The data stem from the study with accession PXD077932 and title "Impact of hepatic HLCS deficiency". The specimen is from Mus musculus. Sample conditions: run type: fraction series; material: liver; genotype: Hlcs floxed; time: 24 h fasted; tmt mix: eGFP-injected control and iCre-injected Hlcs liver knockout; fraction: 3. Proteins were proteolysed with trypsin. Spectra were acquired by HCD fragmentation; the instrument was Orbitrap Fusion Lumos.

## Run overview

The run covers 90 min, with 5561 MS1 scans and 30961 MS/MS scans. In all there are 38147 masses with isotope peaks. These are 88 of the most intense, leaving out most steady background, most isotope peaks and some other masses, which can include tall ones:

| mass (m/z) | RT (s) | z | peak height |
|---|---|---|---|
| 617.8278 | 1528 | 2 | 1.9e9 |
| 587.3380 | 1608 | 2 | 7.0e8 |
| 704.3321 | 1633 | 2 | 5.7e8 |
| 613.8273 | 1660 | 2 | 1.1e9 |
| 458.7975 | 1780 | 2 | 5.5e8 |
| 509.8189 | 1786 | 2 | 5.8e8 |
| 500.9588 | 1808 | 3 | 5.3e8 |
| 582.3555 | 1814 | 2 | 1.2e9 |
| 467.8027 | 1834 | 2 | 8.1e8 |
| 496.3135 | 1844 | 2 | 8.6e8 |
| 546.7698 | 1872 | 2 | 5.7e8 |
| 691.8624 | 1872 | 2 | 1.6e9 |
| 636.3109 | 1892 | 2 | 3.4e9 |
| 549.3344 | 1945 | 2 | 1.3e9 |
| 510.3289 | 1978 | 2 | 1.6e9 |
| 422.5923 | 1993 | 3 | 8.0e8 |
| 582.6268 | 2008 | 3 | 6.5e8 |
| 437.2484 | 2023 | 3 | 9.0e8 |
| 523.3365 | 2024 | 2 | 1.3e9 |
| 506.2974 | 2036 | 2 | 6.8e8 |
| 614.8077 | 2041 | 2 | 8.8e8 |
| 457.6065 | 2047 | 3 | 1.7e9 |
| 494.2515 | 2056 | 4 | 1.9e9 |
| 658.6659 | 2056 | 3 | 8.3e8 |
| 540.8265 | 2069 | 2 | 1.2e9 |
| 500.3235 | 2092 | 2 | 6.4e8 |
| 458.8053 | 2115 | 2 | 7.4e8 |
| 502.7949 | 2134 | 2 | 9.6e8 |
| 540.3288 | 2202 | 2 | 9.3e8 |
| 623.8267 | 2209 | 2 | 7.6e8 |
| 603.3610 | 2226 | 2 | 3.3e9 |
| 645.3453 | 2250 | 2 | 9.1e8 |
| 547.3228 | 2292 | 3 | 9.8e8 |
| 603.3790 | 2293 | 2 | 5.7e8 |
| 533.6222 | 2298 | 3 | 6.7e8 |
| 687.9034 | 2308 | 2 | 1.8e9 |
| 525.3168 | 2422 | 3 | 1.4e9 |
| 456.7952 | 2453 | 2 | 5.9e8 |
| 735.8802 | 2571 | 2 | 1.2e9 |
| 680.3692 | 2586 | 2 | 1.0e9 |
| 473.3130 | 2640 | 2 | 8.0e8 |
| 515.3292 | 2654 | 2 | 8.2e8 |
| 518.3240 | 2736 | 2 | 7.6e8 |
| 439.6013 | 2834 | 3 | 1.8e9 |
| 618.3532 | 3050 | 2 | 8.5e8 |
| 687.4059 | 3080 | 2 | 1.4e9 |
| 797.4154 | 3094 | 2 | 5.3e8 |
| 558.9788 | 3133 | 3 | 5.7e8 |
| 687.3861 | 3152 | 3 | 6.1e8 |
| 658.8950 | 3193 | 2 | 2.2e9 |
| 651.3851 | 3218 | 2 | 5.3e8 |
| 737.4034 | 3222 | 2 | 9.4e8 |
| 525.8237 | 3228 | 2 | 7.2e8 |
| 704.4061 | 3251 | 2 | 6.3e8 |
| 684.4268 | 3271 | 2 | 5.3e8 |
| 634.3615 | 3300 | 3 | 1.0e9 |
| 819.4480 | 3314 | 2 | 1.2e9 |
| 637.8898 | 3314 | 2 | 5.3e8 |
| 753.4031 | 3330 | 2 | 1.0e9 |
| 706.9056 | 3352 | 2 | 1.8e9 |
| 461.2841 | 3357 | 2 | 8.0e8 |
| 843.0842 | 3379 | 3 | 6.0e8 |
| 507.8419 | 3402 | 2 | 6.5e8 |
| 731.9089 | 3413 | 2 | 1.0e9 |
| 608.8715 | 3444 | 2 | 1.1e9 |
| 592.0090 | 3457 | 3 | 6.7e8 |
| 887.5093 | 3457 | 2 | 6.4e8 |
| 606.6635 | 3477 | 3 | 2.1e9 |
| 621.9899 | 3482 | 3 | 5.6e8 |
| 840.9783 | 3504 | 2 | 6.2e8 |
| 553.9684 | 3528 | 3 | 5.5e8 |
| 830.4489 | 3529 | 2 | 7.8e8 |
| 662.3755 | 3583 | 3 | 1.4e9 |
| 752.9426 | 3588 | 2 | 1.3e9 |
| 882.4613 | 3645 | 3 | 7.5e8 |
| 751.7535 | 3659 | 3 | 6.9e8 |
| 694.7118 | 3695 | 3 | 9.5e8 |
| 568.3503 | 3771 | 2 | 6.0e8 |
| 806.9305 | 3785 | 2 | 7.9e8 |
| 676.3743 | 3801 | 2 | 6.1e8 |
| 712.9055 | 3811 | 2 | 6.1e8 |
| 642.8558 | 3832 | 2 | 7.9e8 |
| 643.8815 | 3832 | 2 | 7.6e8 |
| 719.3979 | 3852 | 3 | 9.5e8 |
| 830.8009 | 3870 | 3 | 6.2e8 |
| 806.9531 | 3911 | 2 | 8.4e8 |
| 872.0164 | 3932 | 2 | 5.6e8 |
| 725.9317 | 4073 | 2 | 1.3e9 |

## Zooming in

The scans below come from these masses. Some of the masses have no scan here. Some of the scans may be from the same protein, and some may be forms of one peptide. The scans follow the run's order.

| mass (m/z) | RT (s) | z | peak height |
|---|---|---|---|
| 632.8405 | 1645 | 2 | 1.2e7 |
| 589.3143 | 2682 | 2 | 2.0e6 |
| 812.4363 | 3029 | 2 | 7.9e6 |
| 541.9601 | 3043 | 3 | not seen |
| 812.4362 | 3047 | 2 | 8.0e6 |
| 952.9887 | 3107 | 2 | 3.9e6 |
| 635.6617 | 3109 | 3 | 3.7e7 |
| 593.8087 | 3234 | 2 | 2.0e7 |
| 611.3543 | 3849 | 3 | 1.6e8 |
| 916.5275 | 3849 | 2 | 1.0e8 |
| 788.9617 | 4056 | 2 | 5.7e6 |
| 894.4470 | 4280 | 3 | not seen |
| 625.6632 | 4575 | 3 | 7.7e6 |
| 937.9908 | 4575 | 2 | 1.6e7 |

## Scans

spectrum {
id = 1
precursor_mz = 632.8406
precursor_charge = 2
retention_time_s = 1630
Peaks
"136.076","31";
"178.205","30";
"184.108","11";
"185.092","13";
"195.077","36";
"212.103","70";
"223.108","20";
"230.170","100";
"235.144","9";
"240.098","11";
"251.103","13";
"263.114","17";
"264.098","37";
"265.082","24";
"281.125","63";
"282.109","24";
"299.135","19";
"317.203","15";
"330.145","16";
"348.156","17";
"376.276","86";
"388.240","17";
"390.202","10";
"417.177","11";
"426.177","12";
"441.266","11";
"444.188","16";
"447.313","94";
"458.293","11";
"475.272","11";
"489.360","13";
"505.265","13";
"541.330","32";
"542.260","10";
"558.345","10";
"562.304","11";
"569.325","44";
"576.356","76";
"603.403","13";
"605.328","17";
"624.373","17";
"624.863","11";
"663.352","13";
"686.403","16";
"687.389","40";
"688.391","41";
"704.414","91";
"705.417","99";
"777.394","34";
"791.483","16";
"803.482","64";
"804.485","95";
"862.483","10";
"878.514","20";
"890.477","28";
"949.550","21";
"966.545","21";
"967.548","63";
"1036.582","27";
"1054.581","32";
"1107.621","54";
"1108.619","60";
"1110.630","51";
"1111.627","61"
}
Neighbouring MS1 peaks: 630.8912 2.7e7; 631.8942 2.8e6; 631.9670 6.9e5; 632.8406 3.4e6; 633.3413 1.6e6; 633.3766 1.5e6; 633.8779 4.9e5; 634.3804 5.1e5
ID: NPSYVQEAK[+229.1629]
Probability: 99%
Other candidates: -
Protein: Glycerophosphocholine phosphodiesterase GPCPD1 (Gpcpd1, Q8C0L9)
Labelled peaks:
whole tag: 230.170
y2: 447.313
y4: 704.414
y1: 376.276
y3: 576.356
b2: 212.103
y5: 803.482
b3-H2O: 281.125
y4-NH3: 687.389
b2-NH3: 195.077
imm Y: 136.076
b3-NH3: 282.109
y6: 966.545
b3: 299.135
int(PSY): 348.156
b4-H2O: 444.188
int(PSY-H2O): 330.145
y4-H2O: 686.403
a2: 184.108
y3-H2O: 558.345

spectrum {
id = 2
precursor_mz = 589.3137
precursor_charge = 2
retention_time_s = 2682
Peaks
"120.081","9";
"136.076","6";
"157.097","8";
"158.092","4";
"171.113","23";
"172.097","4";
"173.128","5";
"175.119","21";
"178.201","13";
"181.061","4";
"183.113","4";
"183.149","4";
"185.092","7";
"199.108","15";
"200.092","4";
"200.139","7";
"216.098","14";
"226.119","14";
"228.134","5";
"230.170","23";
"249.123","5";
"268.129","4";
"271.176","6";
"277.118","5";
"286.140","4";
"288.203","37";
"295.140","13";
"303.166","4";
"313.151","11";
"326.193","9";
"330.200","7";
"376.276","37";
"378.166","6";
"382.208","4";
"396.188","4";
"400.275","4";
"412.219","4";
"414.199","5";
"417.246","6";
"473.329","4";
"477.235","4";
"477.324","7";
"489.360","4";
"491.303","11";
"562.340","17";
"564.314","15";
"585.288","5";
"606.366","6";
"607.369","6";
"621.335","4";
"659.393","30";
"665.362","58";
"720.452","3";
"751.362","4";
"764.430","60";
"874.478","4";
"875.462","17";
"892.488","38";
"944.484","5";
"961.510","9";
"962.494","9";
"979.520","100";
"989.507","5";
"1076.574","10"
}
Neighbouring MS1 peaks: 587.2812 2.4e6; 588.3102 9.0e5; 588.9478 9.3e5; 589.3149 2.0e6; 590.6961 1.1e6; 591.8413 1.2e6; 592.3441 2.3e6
ID: TPSQVTFEIR
Probability: 99%
Other candidates: -
Protein: Glycerophosphocholine phosphodiesterase GPCPD1 (Gpcpd1, Q8C0L9)
Labelled peaks:
y8: 979.520
y6: 764.430
y5: 665.362
y7: 892.488
y2: 288.203
a2: 171.113
y1: 175.119
y7-NH3: 875.462
b2: 199.108
y4: 564.314
int(SQ): 216.098
int(PSQ-H2O): 295.140
int(PSQ): 313.151
y9: 1076.574
y8-NH3: 962.494
y8-H2O: 961.510
imm F: 120.081
int(PS-CO): 157.097
int(QV-CO): 200.139
int(PS): 185.092
y3: 417.246
y2-NH3: 271.176
int(TFE): 378.166
int(QV): 228.134
int(TF): 249.123
b4: 414.199
int(FE): 277.118
y1-NH3: 158.092
y7-H2O: 874.478
b3-H2O: 268.129
b4-H2O: 396.188
int(PSQV): 412.219
int(VTFE): 477.235
b3: 286.140

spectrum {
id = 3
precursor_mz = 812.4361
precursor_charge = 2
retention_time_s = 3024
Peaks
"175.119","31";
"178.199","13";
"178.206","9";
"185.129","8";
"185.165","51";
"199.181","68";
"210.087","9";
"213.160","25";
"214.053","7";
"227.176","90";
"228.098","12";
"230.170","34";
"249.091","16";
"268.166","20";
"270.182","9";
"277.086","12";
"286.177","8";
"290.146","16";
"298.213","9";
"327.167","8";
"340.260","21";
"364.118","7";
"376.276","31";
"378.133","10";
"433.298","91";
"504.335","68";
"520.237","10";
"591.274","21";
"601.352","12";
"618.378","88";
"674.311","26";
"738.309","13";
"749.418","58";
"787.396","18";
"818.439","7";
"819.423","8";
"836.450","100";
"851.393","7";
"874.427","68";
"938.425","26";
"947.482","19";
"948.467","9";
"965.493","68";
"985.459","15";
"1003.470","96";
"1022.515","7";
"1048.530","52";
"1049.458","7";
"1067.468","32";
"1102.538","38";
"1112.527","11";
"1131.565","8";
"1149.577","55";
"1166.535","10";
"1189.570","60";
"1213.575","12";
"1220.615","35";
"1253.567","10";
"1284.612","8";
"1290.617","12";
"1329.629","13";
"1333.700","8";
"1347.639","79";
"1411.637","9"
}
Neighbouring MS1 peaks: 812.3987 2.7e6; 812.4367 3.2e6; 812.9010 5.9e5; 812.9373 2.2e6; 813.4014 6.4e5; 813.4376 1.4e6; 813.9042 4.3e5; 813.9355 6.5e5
ID: LLLATM[+15.9949]ESMNAGK[+229.1629]
Probability: 99%
Other candidates: -
Protein: Aldehyde dehydrogenase, cytosolic 1 (Aldh1a7, O35945)
Labelled peaks:
y6: 836.450
y2: 433.298
b2: 227.176
y4: 618.378
y3: 504.335
a2: 199.181
y7: 965.493
y5: 749.418
y9-CH4SO: 1149.577
y8-CH4SO: 1048.530
b10-H2O: 1102.538
y10-CH4SO: 1220.615
whole tag: 230.170
y1: 376.276
b3: 340.260
int(LAT-H2O): 268.166
y7-H2O: 947.482
int(TM[+15.9949]): 249.091
y9: 1213.575
y4-NH3: 601.352
int(M[+15.9949]E): 277.086
y8: 1112.527
int(TM[+15.9949]E): 378.133
int(LLA): 298.213
y7-NH3: 948.467
int(LAT): 286.177
y11-CH4SO: 1333.700
int(LA): 185.129
y6-NH3: 819.423
y10: 1284.612
int(M[+15.9949]ES): 364.118
y6-H2O: 818.439

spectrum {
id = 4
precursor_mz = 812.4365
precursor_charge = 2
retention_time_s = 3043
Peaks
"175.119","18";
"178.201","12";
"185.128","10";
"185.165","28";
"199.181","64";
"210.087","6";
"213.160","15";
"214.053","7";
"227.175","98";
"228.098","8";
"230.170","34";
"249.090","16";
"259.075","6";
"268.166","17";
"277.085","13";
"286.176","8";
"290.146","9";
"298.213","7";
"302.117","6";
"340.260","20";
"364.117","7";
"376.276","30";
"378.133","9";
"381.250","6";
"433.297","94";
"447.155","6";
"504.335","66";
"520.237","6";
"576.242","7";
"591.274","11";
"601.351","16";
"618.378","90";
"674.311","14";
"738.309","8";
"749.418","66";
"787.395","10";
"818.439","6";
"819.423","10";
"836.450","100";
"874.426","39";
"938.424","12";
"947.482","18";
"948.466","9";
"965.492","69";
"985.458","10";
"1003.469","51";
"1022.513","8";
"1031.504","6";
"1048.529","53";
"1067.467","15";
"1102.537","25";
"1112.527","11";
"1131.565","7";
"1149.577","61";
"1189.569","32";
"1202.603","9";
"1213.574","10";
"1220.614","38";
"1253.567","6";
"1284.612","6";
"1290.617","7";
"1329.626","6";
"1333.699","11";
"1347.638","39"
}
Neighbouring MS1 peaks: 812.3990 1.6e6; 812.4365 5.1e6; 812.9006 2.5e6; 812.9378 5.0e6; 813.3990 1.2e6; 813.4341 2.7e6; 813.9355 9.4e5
The same precursor as scan 3 and at about the same time. The peaks in common include that scan's y3, y4, y5, y6, y7, y8, y9 and y10.
ID: LLLATM[+15.9949]ESMNAGK[+229.1629]
Probability: 99%
Other candidates: -
Protein: Aldehyde dehydrogenase, cytosolic 1 (Aldh1a7, O35945)
Labelled peaks:
y6: 836.450
b2: 227.175
y2: 433.297
y4: 618.378
y7: 965.492
y5: 749.418
y3: 504.335
a2: 199.181
y9-CH4SO: 1149.577
y8-CH4SO: 1048.529
y10-CH4SO: 1220.614
whole tag: 230.170
y1: 376.276
b10-H2O: 1102.537
b3: 340.260
y7-H2O: 947.482
int(LAT-H2O): 268.166
y4-NH3: 601.351
int(TM[+15.9949]): 249.090
int(M[+15.9949]E): 277.085
y11-CH4SO: 1333.699
y8: 1112.527
y6-NH3: 819.423
y9: 1213.574
int(LA): 185.128
y7-NH3: 948.466
int(TM[+15.9949]E): 378.133
int(LAT): 286.176
int(LLA): 298.213
int(M[+15.9949]ES): 364.117
y10: 1284.612
int(M[+15.9949]E-H2O): 259.075
y6-H2O: 818.439

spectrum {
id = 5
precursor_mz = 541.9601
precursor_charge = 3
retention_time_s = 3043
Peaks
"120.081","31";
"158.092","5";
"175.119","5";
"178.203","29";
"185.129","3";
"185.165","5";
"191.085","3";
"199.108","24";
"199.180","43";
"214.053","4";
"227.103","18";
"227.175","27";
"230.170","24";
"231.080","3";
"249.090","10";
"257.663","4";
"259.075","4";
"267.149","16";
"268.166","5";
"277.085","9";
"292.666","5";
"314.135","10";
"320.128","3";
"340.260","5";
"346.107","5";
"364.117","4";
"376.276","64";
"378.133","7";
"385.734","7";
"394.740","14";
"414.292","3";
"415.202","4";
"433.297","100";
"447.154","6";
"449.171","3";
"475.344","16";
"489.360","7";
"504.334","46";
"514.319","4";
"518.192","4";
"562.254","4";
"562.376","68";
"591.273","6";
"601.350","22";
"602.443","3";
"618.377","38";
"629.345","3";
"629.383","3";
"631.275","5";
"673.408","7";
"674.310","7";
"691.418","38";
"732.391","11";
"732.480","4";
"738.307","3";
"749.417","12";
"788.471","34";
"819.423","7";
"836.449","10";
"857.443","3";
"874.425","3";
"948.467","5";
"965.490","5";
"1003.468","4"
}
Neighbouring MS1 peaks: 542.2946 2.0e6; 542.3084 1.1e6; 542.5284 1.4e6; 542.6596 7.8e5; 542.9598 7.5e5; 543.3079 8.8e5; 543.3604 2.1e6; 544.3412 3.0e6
Same neutral mass as scan 4, in a different charge state and at about the same time. Recurring here: that scan's b3, y1, y2, y3, y4, y5, y6 and y7.
ID: LLLATM[+15.9949]ESMNAGK[+229.1629]
Probability: 99%
Other candidates: -
Protein: Aldehyde dehydrogenase, cytosolic 1 (Aldh1a7, O35945)
Labelled peaks:
y2: 433.297
y1: 376.276
y3: 504.334
a2: 199.180
y4: 618.377
b2: 227.175
whole tag: 230.170
y4-NH3: 601.350
y5: 749.417
y5-NH3: 732.391
y6: 836.449
int(TM[+15.9949]): 249.090
int(M[+15.9949]E): 277.085
y6-NH3: 819.423
int(TM[+15.9949]E): 378.133
int(M[+15.9949]ES-H2O): 346.107
y7: 965.490
y7-NH3: 948.467
b3: 340.260
int(M[+15.9949]ES): 364.117
int(M[+15.9949]E-H2O): 259.075
int(LA): 185.129
int(ATM[+15.9949]): 320.128
int(TM[+15.9949]-H2O): 231.080
int(ATM[+15.9949]E): 449.171
b8-H2O: 857.443

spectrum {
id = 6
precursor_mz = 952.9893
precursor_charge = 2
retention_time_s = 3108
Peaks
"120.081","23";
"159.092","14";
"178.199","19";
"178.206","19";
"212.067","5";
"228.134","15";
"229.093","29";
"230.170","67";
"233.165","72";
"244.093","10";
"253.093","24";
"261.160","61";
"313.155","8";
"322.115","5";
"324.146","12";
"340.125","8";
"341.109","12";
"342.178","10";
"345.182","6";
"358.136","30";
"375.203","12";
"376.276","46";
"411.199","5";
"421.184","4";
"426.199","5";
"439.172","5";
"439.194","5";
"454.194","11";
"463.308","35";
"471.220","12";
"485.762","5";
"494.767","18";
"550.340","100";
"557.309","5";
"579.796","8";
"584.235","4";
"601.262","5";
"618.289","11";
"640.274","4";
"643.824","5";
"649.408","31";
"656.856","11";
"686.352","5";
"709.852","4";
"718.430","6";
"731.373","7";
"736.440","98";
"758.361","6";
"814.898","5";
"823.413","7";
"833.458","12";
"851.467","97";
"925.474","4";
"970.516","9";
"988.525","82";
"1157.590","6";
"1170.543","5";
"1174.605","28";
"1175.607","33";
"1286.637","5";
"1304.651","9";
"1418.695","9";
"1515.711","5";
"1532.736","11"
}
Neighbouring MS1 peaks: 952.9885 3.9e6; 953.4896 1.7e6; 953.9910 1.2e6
ID: IFINNEWHDSVSSK[+229.1629]
Probability: 99%
Other candidates: -
Protein: Aldehyde dehydrogenase, cytosolic 1 (Aldh1a7, O35945)
Labelled peaks:
y3: 550.340
y5: 736.440
y6: 851.467
y7: 988.525
a2: 233.165
whole tag: 230.170
b2: 261.160
y1: 376.276
y2: 463.308
y8 isotope: 1175.607
y4: 649.408
int(NNE): 358.136
int(NN): 229.093
y8: 1174.605
int(HD): 253.093
imm F: 120.081
y7++: 494.767
int(IN): 228.134
imm W: 159.092
int(WH): 324.146
int(INNE): 471.220
int(FIN): 375.203
y6-H2O: 833.458
int(INN): 342.178
int(NE): 244.093
y7-H2O: 970.516
int(HDS): 340.125
b6: 731.373
y5-H2O: 718.430
int(HDS-H2O): 322.115
y7-H2O++: 485.762
int(WHD): 439.172
int(HDSV): 439.194

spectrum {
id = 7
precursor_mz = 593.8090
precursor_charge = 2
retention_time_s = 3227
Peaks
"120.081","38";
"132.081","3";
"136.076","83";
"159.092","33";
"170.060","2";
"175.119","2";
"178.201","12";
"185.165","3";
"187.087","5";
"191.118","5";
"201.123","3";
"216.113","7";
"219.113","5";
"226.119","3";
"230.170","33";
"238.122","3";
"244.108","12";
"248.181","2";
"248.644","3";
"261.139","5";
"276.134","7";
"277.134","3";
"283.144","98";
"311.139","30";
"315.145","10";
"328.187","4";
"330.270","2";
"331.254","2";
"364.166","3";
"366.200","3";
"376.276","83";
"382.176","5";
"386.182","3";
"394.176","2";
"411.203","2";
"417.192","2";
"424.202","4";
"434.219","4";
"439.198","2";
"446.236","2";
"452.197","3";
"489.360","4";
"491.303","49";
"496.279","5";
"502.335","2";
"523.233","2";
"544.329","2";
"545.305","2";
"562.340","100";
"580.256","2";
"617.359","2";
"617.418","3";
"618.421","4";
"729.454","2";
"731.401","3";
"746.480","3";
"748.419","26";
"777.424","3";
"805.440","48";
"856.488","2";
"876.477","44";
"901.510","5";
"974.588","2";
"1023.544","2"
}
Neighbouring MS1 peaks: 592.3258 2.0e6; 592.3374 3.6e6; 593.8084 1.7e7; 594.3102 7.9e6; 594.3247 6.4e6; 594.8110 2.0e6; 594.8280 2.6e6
ID: YFAGWADK[+229.1629]
Probability: 99%
Other candidates: -
Protein: Aldehyde dehydrogenase, cytosolic 1 (Aldh1a7, O35945) (or a close relative)
Labelled peaks:
y3: 562.340
a2: 283.144
imm Y: 136.076
y1: 376.276
y2: 491.303
y5: 805.440
y6: 876.477
imm F: 120.081
whole tag: 230.170
imm W: 159.092
b2: 311.139
y4: 748.419
int(GW): 244.108
int(AGW): 315.145
int(GW-CO): 216.113
int(FAG): 276.134
int(FA-CO): 191.118
int(FA): 219.113
b3: 382.176
y4-NH3++: 366.200
int(AGWA): 386.182
b3-H2O: 364.166
y7: 1023.544
y3-H2O: 544.329
a4: 411.203
b4: 439.198

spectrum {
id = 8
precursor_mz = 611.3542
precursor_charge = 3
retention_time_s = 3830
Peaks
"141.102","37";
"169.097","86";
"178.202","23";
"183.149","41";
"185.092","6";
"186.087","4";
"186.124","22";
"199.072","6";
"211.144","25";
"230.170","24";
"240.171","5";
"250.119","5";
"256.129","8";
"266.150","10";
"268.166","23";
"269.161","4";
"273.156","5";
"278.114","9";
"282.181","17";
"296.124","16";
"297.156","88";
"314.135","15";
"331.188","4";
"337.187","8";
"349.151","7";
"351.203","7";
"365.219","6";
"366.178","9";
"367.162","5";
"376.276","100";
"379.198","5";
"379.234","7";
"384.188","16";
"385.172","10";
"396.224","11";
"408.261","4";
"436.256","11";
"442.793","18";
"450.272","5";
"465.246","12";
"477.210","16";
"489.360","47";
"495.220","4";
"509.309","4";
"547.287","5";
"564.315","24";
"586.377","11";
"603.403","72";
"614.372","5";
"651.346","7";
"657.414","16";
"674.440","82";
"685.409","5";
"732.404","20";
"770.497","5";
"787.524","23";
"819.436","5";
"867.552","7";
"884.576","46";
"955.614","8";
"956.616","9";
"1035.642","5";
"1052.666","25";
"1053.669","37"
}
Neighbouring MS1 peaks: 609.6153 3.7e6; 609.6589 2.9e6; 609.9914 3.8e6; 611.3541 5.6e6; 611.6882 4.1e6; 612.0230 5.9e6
ID: [+42.0106]-SSPAQPAVPAPLANLK[+229.1629]
Probability: 99%
Other candidates: -
Protein: Aldehyde dehydrogenase, cytosolic 1 (Aldh1a7, O35945)
Labelled peaks:
y1: 376.276
int(PAQ): 297.156
int(PA): 169.097
y4: 674.440
y3: 603.403
y2: 489.360
y6: 884.576
int(PL-CO): 183.149
int(PA-CO): 141.102
int(PL): 211.144
y8: 1052.666
whole tag: 230.170
int(PAQPAV): 564.315
int(PAV): 268.166
y5: 787.524
y6++: 442.793
int(APL): 282.181
y4-NH3: 657.414
int(SPAQ): 384.188
b3-H2O: 296.124
b3: 314.135
int(PAQPA): 465.246
y3-NH3: 586.377
int(PAVPA): 436.256
int(QPAV): 396.224
b4: 385.172
int(PAP): 266.150
y7 isotope: 956.616
int(SPA): 256.129
y7: 955.614
y6-NH3: 867.552
int(PAPL): 379.234
b2-H2O: 199.072
int(PAVP): 365.219
int(SP): 185.092
int(PAPLA): 450.272
b4-H2O: 367.162
y8-NH3: 1035.642
y5-NH3: 770.497
b5-H2O: 495.220
int(PLANL): 509.309
int(AN): 186.087

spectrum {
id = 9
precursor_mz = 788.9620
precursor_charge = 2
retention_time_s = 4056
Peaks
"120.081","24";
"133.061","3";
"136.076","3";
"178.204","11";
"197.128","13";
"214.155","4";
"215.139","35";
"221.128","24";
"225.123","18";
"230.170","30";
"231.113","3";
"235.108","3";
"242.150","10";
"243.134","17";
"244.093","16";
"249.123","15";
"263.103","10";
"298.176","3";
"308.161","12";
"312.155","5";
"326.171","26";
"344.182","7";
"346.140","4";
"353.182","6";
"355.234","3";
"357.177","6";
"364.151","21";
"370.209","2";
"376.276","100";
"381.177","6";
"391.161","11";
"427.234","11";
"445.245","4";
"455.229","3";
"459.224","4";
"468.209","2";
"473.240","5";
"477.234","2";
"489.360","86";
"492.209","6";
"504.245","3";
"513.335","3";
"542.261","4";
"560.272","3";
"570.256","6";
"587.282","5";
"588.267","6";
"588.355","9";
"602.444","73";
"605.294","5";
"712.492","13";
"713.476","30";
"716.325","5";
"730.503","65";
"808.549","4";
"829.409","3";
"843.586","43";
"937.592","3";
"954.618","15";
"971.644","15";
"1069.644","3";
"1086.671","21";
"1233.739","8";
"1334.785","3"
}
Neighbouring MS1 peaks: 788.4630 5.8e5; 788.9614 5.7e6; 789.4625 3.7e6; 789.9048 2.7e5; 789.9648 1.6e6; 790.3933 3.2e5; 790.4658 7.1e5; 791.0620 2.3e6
ID: ELTFDQLQLLK[+229.1629]
Probability: 99%
Other candidates: -
Protein: Glycerophosphocholine phosphodiesterase GPCPD1 (Gpcpd1, Q8C0L9)
Labelled peaks:
y1: 376.276
y2: 489.360
y3: 602.444
y4: 730.503
y5: 843.586
a2: 215.139
whole tag: 230.170
y4-NH3: 713.476
b3-H2O: 326.171
int(TF-CO): 221.128
imm F: 120.081
y7: 1086.671
int(TFD): 364.151
b2-H2O: 225.123
b2: 243.134
int(DQ): 244.093
y6: 971.644
y6-NH3: 954.618
int(TF): 249.123
y4-H2O: 712.492
int(FDQ): 391.161
int(QL): 242.150
int(FD): 263.103
y8: 1233.739
b3: 344.182
b5-H2O: 588.267
int(DQL): 357.177
int(TFDQ): 492.209
b4-H2O: 473.240
b6-H2O: 716.325
int(QL-CO): 214.155
int(TFD-H2O): 346.140
int(FDQL): 504.245
int(LQL): 355.234
int(FD-CO): 235.108
int(TF-H2O): 231.113
y9: 1334.785
y7-NH3: 1069.644
b7-H2O: 829.409
int(LTFD): 477.234
int(QLQ): 370.209

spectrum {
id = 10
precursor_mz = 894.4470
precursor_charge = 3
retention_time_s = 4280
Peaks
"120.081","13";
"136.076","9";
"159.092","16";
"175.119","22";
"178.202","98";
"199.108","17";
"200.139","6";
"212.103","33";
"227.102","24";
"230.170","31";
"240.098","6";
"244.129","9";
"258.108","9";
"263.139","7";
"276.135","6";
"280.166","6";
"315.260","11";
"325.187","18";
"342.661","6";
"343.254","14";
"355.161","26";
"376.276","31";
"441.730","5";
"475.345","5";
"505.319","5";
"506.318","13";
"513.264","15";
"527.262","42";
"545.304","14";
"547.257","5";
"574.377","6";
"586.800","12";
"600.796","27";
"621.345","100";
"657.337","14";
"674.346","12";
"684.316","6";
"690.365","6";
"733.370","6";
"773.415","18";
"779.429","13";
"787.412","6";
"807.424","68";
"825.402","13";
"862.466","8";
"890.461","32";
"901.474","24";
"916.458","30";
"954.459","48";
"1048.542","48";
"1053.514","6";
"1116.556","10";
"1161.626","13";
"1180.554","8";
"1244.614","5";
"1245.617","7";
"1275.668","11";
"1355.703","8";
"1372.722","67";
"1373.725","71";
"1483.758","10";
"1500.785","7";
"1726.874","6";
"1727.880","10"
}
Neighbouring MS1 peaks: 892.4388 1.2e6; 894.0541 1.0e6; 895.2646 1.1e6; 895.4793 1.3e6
ID: [+229.1629]-IYDWM[+15.9949]PEQPNIFQVEQLER with an M+1 precursor
Probability: 99%
Other candidates: -
Protein: Glycerophosphocholine phosphodiesterase GPCPD1 (Gpcpd1, Q8C0L9)
Labelled peaks:
b3: 621.345
y11 isotope: 1373.725
b4: 807.424
y11: 1372.722
y8: 1048.542
b5: 954.459
int(PN): 212.103
b5-CH4SO: 890.461
whole tag: 230.170
int(PEQ): 355.161
int(PE): 227.102
y7: 901.474
y1: 175.119
y6: 773.415
int(PNI): 325.187
int(PE-CO): 199.108
imm W: 159.092
b1: 343.254
y4: 545.304
b2: 506.318
imm F: 120.081
a4: 779.429
y9: 1161.626
y5: 674.346
y10: 1275.668
a1: 315.260
b7-CH4SO: 1116.556
y12-NH3: 1483.758
y14 isotope: 1727.880
imm Y: 136.076
int(EQ): 258.108
y11-NH3: 1355.703
b7: 1180.554
b8-CH4SO isotope: 1245.617
y12: 1500.785
int(FQ): 276.135
y14: 1726.874
int(EQ-H2O): 240.098
b8-CH4SO: 1244.614

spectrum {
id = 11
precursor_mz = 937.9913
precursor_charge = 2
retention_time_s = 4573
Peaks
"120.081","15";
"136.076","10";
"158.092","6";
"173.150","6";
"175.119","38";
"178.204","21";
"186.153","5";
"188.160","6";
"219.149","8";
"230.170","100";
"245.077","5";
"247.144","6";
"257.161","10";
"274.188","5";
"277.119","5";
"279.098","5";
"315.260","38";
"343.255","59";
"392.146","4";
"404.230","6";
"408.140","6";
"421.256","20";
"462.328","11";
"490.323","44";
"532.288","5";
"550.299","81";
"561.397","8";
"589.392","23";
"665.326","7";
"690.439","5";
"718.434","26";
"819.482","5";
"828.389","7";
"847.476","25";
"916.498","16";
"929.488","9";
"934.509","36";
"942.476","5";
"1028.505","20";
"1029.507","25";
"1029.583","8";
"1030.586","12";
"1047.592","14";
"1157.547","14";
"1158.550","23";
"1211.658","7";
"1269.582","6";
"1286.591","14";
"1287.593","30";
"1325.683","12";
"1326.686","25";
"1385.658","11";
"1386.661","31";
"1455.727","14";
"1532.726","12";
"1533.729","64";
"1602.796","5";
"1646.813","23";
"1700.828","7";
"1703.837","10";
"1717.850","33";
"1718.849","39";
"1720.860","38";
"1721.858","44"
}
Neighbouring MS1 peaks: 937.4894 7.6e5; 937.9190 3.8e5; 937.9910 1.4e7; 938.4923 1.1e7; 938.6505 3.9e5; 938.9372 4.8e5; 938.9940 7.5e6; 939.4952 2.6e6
ID: [+229.1629]-LFVEESIYDEFVR
Probability: 99%
Other candidates: -
Protein: Aldehyde dehydrogenase, cytosolic 1 (Aldh1a7, O35945)
Labelled peaks:
whole tag: 230.170
y4: 550.299
b1: 343.255
b2: 490.323
a1: 315.260
y1: 175.119
b6: 934.509
b4: 718.434
y8 isotope: 1029.507
b5: 847.476
b3: 589.392
y8: 1028.505
y3: 421.256
b6-H2O: 916.498
imm F: 120.081
b7: 1047.592
y10: 1286.591
y9: 1157.547
b9: 1325.683
y12: 1532.726
y11: 1385.658
a2: 462.328
y2-NH3: 257.161
imm Y: 136.076
a3: 561.397
b7-H2O: 1029.583
int(FV-CO): 219.149
y6: 828.389
y5: 665.326
int(YDE): 408.140
y1-NH3: 158.092
y3-NH3: 404.230
int(FV): 247.144
int(YD): 279.098
int(EF): 277.119
y2: 274.188
y4-H2O: 532.288
a4: 690.439
a5: 819.482
int(DE): 245.077
int(DEF): 392.146

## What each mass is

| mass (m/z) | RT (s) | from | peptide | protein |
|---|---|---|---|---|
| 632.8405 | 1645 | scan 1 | NPSYVQEAK[+229.1629] | Gpcpd1 |
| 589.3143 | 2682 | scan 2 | TPSQVTFEIR | Gpcpd1 |
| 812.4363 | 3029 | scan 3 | LLLATM[+15.9949]ESMNAGK[+229.1629] | Aldh1a7 |
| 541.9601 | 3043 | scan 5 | LLLATM[+15.9949]ESMNAGK[+229.1629] | Aldh1a7 |
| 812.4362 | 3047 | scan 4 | LLLATM[+15.9949]ESMNAGK[+229.1629] | Aldh1a7 |
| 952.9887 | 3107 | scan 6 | IFINNEWHDSVSSK[+229.1629] | Aldh1a7 |
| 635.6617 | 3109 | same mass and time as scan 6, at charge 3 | IFINNEWHDSVSSK[+229.1629] | Aldh1a7 |
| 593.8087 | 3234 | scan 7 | YFAGWADK[+229.1629] | Aldh1a7 (or a close relative) |
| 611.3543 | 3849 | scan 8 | [+42.0106]-SSPAQPAVPAPLANLK[+229.1629] | Aldh1a7 |
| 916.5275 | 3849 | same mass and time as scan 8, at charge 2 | [+42.0106]-SSPAQPAVPAPLANLK[+229.1629] | Aldh1a7 |
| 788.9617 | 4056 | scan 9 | ELTFDQLQLLK[+229.1629] | Gpcpd1 |
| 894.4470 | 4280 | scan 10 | [+229.1629]-IYDWM[+15.9949]PEQPNIFQVEQLER with an M+1 precursor | Gpcpd1 |
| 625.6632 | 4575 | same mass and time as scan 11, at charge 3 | [+229.1629]-LFVEESIYDEFVR | Aldh1a7 |
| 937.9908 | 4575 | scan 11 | [+229.1629]-LFVEESIYDEFVR | Aldh1a7 |

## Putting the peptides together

- Scans 1, 2, 9 and 10: 4 peptides of Glycerophosphocholine phosphodiesterase GPCPD1 (Gpcpd1, Q8C0L9). These scans cover residues 2-11, 402-412, 571-579 and 614-632 of its 675 residues.
- Scans 3, 4, 5, 6, 7, 8 and 11: 5 peptides of Aldehyde dehydrogenase, cytosolic 1 (Aldh1a7, O35945). These scans cover residues 2-17, 23-36, 101-113, 132-139 and 309-321 of its 501 residues. 1 of the peptides could also come from a close relative.